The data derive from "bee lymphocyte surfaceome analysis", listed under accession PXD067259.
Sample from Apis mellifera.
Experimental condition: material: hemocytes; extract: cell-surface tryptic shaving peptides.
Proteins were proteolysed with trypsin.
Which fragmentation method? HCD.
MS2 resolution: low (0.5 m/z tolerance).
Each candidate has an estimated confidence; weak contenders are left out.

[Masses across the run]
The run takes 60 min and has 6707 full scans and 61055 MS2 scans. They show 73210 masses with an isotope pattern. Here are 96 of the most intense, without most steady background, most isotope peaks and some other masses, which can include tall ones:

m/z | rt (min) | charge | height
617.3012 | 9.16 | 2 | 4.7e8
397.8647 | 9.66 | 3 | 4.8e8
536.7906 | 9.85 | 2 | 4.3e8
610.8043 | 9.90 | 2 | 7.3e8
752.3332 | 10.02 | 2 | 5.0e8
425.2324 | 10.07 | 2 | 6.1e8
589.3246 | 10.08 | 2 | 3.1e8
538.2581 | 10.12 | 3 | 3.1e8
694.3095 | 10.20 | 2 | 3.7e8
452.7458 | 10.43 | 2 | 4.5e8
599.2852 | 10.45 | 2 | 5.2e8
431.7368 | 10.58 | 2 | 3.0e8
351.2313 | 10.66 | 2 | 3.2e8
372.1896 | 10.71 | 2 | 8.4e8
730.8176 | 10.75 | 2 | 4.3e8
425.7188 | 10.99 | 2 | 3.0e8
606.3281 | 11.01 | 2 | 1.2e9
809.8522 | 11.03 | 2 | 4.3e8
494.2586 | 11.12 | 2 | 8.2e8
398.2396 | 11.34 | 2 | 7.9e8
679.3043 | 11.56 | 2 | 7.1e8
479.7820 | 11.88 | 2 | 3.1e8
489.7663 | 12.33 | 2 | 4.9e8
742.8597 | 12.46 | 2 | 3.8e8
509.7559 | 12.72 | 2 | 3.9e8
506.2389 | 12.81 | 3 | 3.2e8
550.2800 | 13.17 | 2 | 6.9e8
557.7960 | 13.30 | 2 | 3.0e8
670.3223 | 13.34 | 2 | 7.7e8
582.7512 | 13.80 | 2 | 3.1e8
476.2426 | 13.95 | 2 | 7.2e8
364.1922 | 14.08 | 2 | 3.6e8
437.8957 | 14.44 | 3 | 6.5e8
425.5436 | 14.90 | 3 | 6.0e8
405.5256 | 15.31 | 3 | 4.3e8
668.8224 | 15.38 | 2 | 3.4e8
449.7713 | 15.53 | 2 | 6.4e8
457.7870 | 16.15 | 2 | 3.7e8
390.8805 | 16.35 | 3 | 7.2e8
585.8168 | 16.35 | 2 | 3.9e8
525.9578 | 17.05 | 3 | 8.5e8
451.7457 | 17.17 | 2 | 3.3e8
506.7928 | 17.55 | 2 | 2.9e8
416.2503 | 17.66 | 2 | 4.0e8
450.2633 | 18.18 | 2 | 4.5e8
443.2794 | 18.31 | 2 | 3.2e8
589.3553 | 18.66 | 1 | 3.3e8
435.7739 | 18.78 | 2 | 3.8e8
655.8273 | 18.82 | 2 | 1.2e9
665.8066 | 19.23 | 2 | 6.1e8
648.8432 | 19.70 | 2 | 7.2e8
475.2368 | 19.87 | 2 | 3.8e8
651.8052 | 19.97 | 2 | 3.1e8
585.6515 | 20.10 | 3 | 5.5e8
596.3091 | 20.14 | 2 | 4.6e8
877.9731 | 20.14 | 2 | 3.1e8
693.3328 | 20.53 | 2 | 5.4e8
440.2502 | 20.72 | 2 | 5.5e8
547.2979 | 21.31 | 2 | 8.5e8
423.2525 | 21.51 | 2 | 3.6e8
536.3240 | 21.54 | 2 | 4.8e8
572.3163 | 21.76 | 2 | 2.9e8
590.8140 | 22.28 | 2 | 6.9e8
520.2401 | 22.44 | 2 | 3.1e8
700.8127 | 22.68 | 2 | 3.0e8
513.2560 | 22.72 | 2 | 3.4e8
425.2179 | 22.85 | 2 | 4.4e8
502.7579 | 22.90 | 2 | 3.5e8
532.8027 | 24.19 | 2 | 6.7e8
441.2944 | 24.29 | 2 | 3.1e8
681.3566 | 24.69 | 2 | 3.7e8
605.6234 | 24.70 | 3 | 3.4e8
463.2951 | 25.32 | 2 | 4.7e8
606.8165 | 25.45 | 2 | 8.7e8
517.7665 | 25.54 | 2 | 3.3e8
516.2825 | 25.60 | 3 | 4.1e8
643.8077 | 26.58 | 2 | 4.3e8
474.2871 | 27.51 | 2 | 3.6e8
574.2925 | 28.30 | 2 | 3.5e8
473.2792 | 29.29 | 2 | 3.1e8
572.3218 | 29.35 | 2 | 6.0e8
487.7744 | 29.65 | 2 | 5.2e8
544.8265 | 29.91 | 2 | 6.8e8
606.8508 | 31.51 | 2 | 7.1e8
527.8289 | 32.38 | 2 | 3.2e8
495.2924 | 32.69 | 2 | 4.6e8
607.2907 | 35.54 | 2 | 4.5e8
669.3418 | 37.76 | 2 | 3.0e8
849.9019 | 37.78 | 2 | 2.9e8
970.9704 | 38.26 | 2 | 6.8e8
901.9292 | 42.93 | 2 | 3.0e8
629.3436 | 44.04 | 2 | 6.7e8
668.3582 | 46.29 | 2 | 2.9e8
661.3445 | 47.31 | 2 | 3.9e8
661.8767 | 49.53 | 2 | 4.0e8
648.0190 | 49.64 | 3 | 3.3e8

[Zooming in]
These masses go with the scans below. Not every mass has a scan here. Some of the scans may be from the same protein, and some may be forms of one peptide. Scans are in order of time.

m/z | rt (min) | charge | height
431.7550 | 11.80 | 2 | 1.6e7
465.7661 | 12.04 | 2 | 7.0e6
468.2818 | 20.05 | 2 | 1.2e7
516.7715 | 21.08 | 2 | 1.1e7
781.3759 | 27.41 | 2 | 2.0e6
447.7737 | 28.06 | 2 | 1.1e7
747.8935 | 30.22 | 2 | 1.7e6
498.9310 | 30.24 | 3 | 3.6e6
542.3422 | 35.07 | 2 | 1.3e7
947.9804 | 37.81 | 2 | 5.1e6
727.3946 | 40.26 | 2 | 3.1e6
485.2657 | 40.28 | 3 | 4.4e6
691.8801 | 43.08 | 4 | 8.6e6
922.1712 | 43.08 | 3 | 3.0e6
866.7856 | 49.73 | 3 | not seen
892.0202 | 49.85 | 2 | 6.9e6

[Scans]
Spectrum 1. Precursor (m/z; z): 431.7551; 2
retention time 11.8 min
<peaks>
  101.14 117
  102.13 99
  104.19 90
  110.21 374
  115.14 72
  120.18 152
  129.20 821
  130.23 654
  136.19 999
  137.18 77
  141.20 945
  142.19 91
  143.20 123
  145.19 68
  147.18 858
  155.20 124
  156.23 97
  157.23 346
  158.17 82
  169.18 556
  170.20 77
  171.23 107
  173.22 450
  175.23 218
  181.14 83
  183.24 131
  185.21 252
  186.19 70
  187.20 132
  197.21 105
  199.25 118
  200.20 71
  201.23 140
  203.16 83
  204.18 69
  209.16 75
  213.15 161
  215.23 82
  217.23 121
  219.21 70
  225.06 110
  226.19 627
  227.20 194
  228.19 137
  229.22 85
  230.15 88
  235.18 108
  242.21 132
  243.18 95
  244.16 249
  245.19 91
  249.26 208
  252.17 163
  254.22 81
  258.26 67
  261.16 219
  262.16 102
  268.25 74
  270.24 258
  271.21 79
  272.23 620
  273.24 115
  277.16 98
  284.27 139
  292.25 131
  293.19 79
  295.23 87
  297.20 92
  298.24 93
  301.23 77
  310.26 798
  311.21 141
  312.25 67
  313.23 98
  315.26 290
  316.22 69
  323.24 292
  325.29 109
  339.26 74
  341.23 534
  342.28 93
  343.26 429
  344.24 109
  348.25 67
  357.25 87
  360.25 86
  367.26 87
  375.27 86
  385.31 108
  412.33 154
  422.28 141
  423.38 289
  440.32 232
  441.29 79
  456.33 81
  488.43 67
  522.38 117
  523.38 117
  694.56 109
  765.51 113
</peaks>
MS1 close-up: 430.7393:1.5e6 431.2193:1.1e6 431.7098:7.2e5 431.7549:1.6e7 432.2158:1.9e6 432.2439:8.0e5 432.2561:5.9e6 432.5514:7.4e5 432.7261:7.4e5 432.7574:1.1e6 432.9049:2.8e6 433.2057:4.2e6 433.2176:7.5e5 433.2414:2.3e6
Proposed sequence: PATAVIYK
Est. probability: 99%
Source protein: transketolase (550804, A0A7M7R943)
Annotation:
- 136.19: imm(Y)
- 141.20: a2
- 147.18: y1
- 129.20: y1-H2O
- 310.26: y2
- 169.18: b2
- 341.23: b4
- 323.24: b4-H2O
- 270.24: b3
- 440.32: b5
- 252.17: b3-H2O
- 422.28: b5-H2O
- 242.21: a3
- 292.25: y2-H2O
- 522.38: y4
- 765.51: y7
- 694.56: y6
- 441.29: b5 M+1

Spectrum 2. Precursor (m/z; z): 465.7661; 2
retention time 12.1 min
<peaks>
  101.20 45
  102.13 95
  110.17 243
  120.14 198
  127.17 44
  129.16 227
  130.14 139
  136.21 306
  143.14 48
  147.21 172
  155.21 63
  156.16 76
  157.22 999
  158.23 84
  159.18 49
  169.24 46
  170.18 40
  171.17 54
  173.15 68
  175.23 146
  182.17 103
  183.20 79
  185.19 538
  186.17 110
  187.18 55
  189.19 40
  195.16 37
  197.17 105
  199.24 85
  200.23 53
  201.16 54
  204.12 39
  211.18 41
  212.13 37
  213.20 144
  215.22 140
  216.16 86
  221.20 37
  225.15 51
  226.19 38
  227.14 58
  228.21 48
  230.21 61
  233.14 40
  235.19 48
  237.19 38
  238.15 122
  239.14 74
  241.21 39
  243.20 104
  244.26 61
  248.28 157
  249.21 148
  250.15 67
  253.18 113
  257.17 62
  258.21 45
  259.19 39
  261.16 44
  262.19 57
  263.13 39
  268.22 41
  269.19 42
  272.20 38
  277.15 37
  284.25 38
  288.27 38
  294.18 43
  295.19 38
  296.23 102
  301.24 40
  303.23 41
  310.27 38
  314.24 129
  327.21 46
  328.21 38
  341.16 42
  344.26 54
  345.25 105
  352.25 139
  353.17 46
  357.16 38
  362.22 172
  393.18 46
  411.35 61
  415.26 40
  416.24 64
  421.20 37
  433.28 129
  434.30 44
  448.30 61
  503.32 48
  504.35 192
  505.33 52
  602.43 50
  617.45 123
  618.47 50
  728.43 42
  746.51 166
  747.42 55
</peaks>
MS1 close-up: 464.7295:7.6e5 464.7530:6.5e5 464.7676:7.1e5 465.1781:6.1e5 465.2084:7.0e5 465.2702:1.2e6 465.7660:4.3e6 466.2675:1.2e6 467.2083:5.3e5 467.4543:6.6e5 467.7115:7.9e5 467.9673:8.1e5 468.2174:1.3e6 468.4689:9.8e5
Proposed sequence: AIELAANTK
Est. probability: 99%
Source protein: transketolase (550804, A0A7M7R943)
Annotation:
- 157.22: a2
- 185.19: b2
- 129.16: y1-H2O
- 504.35: y5
- 362.22: y3
- 147.21: y1
- 746.51: y7
- 248.28: y2
- 314.24: b3
- 433.28: y4
- 617.45: y6
- 345.25: y3-NH3
- 296.23: b3-H2O
- 416.24: y4-NH3
- 230.21: y2-H2O
- 747.42: y7 M+1
- 344.26: y3-H2O
- 505.33: y5 M+1
- 618.47: y6 M+1
- 434.30: y4 M+1
- 728.43: y7-H2O
- 415.26: y4-H2O

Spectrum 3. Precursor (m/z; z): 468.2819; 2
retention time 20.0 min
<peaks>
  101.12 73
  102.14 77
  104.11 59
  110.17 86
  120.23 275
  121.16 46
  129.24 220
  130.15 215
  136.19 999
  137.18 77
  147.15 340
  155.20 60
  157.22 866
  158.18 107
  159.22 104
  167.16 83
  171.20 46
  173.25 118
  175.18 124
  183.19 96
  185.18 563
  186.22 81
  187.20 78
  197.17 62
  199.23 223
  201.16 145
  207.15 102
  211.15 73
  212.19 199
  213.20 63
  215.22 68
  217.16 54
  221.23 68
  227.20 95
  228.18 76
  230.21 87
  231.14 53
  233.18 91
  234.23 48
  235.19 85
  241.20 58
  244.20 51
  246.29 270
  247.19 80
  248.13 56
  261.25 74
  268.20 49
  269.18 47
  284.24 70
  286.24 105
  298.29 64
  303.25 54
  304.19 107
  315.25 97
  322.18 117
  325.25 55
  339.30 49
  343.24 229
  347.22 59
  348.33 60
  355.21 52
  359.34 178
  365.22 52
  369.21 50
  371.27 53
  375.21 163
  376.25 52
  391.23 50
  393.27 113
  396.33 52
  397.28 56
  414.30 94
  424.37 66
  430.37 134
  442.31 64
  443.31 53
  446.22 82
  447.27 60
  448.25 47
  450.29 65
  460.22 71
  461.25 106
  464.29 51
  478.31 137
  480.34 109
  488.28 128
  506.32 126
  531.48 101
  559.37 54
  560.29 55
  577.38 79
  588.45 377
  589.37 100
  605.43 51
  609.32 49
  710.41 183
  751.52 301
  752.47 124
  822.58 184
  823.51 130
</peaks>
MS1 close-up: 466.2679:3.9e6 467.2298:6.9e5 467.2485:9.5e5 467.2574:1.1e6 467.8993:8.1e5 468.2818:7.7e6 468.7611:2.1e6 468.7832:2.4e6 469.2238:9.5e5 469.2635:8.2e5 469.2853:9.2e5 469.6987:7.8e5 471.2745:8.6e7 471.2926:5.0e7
Proposed sequence: LAYGTALVK
Est. probability: 99%
Source protein: transketolase (550804, A0A7M7R943)
Annotation:
- 136.19: imm(Y)
- 157.22: a2
- 185.18: b2
- 588.45: y6
- 147.15: y1
- 751.52: y7
- 246.29: y2
- 129.24: y1-H2O
- 822.58: y8
- 359.34: y3
- 478.31: a5
- 430.37: y4
- 488.28: b5-H2O
- 506.32: b5
- 752.47: y7 M+1
- 531.48: y5
- 589.37: y6 M+1
- 167.16: b2-H2O
- 577.38: b6
- 348.33: b3
- 559.37: b6-H2O

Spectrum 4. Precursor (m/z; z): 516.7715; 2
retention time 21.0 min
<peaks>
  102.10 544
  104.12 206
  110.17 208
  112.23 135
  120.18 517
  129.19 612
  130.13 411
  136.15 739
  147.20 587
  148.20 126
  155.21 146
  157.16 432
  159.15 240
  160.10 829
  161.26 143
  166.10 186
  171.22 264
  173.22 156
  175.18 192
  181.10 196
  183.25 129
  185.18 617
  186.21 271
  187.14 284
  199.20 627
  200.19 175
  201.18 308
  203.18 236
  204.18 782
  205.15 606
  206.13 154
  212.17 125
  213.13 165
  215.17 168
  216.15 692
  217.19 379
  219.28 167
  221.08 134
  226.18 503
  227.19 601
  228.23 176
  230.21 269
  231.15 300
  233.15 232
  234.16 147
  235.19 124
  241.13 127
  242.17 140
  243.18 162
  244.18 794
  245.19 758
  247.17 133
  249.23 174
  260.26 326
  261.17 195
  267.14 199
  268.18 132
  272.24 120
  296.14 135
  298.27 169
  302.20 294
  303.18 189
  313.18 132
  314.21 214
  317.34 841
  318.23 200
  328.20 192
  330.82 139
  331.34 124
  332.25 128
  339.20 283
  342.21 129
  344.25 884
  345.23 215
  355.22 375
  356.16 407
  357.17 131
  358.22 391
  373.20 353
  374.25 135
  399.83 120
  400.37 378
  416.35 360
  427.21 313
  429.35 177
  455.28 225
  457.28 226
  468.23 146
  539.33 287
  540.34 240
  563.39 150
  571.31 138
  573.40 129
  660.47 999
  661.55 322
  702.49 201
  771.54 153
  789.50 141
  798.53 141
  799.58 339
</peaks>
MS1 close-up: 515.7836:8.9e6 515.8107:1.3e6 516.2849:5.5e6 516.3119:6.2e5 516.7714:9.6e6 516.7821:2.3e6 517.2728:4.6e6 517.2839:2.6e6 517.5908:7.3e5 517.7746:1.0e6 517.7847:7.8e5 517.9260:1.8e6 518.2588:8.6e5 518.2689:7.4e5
Proposed sequence: NEEPFVIGK
Est. probability: 99%
Source protein: transketolase (550804, A0A7M7R943)
Annotation:
- 660.47: y6
- 317.34: y3
- 244.18: b2
- 204.18: y2
- 216.15: a2
- 129.19: y1-H2O
- 227.19: b2-NH3
- 147.20: y1
- 120.18: imm(F)
- 226.18: b2-H2O
- 356.16: b3-NH3
- 355.22: b3-H2O
- 416.35: y4
- 373.20: b3
- 661.55: y6 M+1
- 187.14: y2-NH3
- 771.54: y7-H2O
- 563.39: y5
- 789.50: y7
- 357.17: b3-NH3 M+1

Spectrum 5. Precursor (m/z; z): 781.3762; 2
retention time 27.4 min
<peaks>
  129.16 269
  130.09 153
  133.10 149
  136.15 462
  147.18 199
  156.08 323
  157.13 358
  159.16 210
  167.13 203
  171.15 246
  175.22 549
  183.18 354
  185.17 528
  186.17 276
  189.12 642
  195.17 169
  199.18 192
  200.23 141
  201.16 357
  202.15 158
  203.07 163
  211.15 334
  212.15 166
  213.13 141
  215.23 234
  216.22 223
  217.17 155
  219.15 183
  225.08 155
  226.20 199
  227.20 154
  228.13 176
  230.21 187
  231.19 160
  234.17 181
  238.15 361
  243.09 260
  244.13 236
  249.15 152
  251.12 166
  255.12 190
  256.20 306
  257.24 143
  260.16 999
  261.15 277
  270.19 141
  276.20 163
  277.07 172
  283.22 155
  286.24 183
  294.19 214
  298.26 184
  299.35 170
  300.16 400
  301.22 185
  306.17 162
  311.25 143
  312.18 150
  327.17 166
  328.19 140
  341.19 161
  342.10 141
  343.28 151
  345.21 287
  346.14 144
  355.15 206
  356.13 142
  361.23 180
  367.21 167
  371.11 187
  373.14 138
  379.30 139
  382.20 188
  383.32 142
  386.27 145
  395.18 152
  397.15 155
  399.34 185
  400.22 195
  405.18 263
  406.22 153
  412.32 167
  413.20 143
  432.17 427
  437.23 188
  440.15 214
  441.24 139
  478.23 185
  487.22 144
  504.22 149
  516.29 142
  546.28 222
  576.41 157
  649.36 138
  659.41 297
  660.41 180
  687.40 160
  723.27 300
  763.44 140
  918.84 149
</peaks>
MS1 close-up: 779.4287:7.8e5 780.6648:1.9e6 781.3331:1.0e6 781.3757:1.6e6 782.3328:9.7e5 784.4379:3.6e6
Proposed sequence: MGAISQTNVNFVGSH
Est. probability: 99%
Source protein: transketolase (550804, A0A7M7R943)
Annotation:
- 260.16: b3
- 189.12: b2
- 300.16: y3
- 156.08: y1
- 345.21: a4
- 243.09: y2
- 171.15: b2-H2O
- 546.28: y5
- 355.15: b4-H2O
- 399.34: y4
- 225.08: y2-H2O
- 373.14: b4

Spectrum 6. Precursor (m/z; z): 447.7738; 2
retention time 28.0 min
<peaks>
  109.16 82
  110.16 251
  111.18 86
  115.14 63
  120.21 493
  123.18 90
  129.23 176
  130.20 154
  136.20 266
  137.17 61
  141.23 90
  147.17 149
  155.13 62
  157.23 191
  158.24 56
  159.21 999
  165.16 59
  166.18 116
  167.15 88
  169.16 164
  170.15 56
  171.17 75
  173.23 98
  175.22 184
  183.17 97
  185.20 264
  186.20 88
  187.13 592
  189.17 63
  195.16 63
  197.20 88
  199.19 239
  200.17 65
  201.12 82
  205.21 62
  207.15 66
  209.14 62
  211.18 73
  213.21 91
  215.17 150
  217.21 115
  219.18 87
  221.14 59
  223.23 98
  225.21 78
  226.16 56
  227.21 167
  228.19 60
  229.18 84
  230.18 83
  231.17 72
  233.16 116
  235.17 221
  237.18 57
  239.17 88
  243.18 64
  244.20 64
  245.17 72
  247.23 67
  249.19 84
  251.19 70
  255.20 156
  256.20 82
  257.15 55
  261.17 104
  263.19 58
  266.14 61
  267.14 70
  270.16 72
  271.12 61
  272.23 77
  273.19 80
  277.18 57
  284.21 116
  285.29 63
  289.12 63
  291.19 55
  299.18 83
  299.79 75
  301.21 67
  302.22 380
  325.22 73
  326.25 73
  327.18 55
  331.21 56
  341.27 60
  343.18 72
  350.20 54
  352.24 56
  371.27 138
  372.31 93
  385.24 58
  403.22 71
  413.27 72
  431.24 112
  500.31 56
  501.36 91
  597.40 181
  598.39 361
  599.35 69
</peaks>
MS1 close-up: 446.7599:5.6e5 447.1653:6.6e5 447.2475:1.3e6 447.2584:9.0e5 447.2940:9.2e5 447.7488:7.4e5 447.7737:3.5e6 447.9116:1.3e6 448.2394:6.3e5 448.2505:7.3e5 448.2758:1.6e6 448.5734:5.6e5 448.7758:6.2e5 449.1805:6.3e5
Proposed sequence: LAIPEVPR
Est. probability: 90%
Source protein: transketolase (550804, A0A7M7R943)
Annotation:
- 185.20: b2
- 157.23: a2 or y1-H2O
- 175.22: y1
- 597.40: y5
- 371.27: y3
- 272.23: y2
- 500.31: y4

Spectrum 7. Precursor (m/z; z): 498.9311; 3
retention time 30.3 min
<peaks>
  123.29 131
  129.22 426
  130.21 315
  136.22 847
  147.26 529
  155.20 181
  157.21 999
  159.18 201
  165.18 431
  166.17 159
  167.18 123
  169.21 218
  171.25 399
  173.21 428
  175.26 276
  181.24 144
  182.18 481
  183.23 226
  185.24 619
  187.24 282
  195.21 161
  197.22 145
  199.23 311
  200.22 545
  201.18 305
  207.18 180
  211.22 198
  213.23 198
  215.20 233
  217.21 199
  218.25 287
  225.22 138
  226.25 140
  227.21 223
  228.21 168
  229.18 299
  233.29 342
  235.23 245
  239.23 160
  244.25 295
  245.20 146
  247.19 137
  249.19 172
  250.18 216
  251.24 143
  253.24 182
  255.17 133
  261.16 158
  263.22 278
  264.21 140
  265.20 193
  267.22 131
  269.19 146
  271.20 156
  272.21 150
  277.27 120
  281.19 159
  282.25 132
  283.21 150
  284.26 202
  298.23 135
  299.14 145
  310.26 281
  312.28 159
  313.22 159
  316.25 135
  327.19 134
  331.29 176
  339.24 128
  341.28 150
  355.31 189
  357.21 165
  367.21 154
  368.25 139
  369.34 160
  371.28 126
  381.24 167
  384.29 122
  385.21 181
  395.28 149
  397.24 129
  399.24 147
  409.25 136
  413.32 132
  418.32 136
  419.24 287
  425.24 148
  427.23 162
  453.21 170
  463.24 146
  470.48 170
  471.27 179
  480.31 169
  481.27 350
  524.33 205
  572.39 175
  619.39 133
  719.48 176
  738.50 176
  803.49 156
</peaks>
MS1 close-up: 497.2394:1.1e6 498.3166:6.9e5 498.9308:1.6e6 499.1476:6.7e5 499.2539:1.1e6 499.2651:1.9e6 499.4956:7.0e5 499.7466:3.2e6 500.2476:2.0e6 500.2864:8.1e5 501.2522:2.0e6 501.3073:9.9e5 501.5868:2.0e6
Proposed sequence: ALVVDGHDVEELAK
Est. probability: 99%
Source protein: transketolase (550804, A0A7M7R943)
Annotation:
- 157.21: a2
- 185.24: b2
- 200.22: y2-H2O
- 147.26: y1
- 129.22: y1-H2O
- 218.25: y2
- 284.26: b3
- 331.29: y3
- 803.49: y7

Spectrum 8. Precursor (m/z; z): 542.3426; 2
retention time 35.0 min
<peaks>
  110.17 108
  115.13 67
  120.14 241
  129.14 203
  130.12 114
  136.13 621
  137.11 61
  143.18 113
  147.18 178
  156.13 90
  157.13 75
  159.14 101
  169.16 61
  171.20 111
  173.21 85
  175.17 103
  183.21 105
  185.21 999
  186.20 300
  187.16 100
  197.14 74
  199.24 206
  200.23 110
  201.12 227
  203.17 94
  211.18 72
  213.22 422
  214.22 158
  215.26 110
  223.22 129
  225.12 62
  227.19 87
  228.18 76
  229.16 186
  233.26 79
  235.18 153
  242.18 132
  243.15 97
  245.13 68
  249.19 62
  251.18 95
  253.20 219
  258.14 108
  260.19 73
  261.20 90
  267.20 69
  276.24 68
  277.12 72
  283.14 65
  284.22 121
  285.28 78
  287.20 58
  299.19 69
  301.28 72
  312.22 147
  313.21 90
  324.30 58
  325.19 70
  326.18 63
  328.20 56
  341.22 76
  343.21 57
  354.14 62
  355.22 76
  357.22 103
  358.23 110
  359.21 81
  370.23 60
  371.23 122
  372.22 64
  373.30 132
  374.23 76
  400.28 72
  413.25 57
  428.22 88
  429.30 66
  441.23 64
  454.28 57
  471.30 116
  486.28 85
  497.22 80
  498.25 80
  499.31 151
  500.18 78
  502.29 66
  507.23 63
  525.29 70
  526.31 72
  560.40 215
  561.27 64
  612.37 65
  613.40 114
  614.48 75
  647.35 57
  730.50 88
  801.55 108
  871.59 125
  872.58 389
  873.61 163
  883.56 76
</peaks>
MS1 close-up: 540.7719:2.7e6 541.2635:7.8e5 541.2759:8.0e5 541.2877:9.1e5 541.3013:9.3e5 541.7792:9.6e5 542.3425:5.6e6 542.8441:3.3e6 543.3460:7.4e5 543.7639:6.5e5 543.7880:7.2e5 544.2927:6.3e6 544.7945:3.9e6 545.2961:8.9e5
Proposed sequence: IVAAVQEILK
Est. probability: 99%
Source protein: transketolase (550804, A0A7M7R943)
Annotation:
- 185.21: a2
- 213.22: b2
- 129.14: y1-H2O
- 147.18: y1
- 373.30: y3
- 871.59: y8
- 284.22: b3
- 613.40: y5-NH3
- 355.22: b4
- 260.19: y2
- 502.29: y4
- 612.37: y5-H2O
- 454.28: b5

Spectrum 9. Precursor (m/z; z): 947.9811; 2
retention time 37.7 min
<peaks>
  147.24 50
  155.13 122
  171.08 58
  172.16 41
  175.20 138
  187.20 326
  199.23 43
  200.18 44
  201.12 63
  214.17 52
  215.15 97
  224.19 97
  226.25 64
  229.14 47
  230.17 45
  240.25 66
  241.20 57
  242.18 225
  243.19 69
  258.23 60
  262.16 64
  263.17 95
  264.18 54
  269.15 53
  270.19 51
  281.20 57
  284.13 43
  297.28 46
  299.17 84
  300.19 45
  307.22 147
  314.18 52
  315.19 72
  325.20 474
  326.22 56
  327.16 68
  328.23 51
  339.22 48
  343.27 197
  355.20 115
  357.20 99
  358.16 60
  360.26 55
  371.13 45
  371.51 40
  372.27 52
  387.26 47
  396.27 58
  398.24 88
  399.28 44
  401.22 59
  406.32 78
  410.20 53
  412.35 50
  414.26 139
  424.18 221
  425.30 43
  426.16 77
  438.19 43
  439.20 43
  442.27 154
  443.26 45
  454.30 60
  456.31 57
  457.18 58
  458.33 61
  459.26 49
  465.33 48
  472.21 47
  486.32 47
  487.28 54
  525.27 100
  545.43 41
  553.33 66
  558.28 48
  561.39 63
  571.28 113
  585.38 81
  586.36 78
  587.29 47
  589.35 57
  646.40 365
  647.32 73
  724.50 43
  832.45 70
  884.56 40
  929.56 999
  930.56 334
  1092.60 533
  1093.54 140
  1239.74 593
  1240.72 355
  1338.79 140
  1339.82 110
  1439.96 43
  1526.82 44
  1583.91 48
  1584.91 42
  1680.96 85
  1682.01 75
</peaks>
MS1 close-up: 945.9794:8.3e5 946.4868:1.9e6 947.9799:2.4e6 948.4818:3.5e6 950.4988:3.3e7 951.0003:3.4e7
Proposed sequence: TIPGSTVFYPADAVATER
Est. probability: 99%
Source protein: transketolase (550804, A0A7M7R943)
Annotation:
- 929.56: y9
- 1239.74: y11
- 1092.60: y10
- 646.40: y6
- 1240.72: y11 M+1
- 930.56: y9 M+1
- 187.20: a2
- 1338.79: y12
- 1093.54: y10 M+1
- 175.20: y1
- 1339.82: y12 M+1
- 215.15: b2
- 1680.96: y16
- 1682.01: y16 M+1
- 647.32: y6 M+1
- 832.45: y8
- 458.33: y4-H2O
- 456.31: b5
- 465.33: y9(2+)
- 558.28: y5-NH3
- 1583.91: y15
- 387.26: y3-H2O
- 1526.82: y14
- 1584.91: y15 M+1

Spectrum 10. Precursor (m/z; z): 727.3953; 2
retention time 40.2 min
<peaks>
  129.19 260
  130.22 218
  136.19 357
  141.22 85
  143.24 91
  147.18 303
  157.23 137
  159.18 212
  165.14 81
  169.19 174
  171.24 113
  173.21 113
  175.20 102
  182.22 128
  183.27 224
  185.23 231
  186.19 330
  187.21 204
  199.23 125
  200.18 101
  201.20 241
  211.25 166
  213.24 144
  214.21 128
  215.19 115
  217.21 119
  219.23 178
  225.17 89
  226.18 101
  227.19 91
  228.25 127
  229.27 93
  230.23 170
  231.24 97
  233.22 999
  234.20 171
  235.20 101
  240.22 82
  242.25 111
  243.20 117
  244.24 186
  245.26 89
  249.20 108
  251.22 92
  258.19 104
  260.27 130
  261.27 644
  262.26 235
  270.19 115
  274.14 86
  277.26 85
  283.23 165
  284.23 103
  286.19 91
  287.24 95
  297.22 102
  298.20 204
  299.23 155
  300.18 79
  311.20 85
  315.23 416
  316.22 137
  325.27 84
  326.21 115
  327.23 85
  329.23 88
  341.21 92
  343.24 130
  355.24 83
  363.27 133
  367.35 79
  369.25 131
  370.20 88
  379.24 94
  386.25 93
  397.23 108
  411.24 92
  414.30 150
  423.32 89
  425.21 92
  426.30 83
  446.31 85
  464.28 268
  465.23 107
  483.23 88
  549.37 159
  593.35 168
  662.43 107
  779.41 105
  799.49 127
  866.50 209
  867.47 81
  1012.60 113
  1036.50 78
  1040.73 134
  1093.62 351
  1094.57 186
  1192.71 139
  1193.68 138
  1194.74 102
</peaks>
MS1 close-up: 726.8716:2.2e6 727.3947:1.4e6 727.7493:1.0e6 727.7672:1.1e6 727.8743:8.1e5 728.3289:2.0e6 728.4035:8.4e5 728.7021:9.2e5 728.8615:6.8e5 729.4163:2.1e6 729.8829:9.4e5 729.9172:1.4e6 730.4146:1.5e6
Proposed sequence: ANEVIQHLTGMLK
Est. probability: 99%
Source protein: transketolase (550804, A0A7M7R943)
Annotation:
- 315.23: b3
- 186.19: b2
- 147.18: y1
- 129.19: y1-H2O
- 298.20: b3-NH3
- 169.19: b2-NH3
- 549.37: y5
- 414.30: b4
- 1040.73: y9
- 260.27: y2
- 799.49: y7
- 242.25: y2-H2O
- 397.23: b4-NH3
- 662.43: y6
- 297.22: b3-H2O
- 287.24: a3
- 386.25: a4

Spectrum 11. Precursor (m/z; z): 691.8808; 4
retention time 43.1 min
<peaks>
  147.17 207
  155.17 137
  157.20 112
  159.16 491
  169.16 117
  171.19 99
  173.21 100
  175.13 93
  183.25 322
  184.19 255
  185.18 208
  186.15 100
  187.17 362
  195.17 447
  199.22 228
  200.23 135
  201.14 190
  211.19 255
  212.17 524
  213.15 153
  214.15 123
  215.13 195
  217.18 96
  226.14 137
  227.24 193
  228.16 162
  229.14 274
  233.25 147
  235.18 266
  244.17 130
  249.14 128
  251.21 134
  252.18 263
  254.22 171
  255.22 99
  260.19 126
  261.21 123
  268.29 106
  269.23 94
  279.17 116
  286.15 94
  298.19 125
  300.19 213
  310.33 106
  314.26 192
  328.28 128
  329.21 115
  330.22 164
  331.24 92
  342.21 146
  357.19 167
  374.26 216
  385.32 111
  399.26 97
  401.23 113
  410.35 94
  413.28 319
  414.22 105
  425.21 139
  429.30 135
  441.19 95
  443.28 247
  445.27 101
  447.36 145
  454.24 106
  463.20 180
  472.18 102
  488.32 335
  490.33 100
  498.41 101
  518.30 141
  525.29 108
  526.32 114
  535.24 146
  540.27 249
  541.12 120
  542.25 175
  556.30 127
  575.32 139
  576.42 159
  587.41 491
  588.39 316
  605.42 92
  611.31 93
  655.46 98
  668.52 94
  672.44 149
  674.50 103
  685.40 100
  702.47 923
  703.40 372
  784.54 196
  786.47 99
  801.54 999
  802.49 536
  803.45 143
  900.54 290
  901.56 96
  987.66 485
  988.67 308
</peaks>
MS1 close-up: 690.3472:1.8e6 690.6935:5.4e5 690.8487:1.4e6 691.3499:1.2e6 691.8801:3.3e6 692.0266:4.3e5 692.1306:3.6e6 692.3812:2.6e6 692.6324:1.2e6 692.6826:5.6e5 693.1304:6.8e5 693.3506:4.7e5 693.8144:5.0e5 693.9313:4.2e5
Proposed sequence: NPGPLGLHPQKPLVDDVSVVDVNNIK
Est. probability: 99%
Source protein: transketolase (550804, A0A7M7R943)
Annotation:
- 801.54: y7
- 702.47: y6
- 802.49: y7 M+1
- 212.17: b2
- 587.41: y5
- 987.66: y9
- 195.17: b2-NH3
- 703.40: y6 M+1
- 488.32: y4
- 988.67: y9 M+1
- 900.54: y8
- 252.18: b3-NH3
- 374.26: y3
- 147.17: y1
- 518.30: b6-H2O
- 251.21: b3-H2O
- 260.19: y2
- 685.40: y6-NH3
- 786.47: b8
- 901.56: y8 M+1

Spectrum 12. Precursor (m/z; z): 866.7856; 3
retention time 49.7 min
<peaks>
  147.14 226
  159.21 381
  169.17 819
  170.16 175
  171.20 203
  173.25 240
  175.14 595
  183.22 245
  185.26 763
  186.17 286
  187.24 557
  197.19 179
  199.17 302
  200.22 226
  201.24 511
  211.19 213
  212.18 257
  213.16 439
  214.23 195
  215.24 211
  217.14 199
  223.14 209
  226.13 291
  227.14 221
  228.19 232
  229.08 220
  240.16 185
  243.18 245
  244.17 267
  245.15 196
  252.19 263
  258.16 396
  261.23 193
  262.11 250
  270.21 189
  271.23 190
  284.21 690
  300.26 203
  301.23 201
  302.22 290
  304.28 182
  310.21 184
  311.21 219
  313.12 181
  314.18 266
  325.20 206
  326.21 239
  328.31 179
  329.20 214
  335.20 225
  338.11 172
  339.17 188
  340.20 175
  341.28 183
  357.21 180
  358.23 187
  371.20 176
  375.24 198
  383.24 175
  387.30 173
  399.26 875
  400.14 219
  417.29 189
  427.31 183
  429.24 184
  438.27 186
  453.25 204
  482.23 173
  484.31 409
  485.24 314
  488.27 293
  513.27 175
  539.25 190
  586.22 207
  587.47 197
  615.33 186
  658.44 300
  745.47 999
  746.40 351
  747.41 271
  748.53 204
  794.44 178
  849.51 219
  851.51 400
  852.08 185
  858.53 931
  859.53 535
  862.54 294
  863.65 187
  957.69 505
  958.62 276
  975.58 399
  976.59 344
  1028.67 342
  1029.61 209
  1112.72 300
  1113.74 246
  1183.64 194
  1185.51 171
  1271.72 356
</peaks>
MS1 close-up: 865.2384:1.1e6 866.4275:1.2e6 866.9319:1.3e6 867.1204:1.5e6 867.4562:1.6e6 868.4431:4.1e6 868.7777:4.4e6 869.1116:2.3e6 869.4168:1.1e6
Proposed sequence: VITVEDHYAEGGLGEAVLSAVALER
Est. probability: 99%
Source protein: transketolase (550804, A0A7M7R943)
Annotation:
- 745.47: y7
- 858.53: y8
- 185.26: a2
- 175.14: y1
- 859.53: y8 M+1
- 957.69: y9
- 213.16: b2
- 1271.72: b12
- 746.40: y7 M+1
- 1028.67: y10
- 658.44: y6
- 488.27: y4
- 958.62: y9 M+1
- 314.18: b3
- 1029.61: y10 M+1
- 417.29: y3
- 304.28: y2
- 794.44: b7

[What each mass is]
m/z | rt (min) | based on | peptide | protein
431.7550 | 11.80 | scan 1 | PATAVIYK | transketolase (A0A7M7R943)
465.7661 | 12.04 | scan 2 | AIELAANTK | transketolase (A0A7M7R943)
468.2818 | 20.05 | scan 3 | LAYGTALVK | transketolase (A0A7M7R943)
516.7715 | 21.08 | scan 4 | NEEPFVIGK | transketolase (A0A7M7R943)
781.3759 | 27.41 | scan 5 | MGAISQTNVNFVGSH | transketolase (A0A7M7R943)
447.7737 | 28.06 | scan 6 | LAIPEVPR | transketolase (A0A7M7R943)
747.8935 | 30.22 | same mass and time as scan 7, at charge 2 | ALVVDGHDVEELAK | transketolase (A0A7M7R943)
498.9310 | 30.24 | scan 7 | ALVVDGHDVEELAK | transketolase (A0A7M7R943)
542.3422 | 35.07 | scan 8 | IVAAVQEILK | transketolase (A0A7M7R943)
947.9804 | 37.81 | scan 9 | TIPGSTVFYPADAVATER | transketolase (A0A7M7R943)
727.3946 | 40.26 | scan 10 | ANEVIQHLTGMLK | transketolase (A0A7M7R943)
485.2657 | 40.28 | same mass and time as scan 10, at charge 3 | ANEVIQHLTGMLK | transketolase (A0A7M7R943)
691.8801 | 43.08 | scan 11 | NPGPLGLHPQKPLVDDVSVVDVNNIK | transketolase (A0A7M7R943)
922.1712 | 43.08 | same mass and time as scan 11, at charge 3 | NPGPLGLHPQKPLVDDVSVVDVNNIK | transketolase (A0A7M7R943)
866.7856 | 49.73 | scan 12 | VITVEDHYAEGGLGEAVLSAVALER | transketolase (A0A7M7R943)
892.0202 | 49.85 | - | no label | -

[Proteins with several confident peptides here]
- Scans 1, 2, 3, 4, 5, 6, 7, 8, 9, 10, 11 and 12: 12 peptides of transketolase (550804, A0A7M7R943). These scans cover residues 213-226, 269-307, 324-332, 407-421, 444-470, 480-496, 561-585, 592-599 and 617-626 of its 627 residues.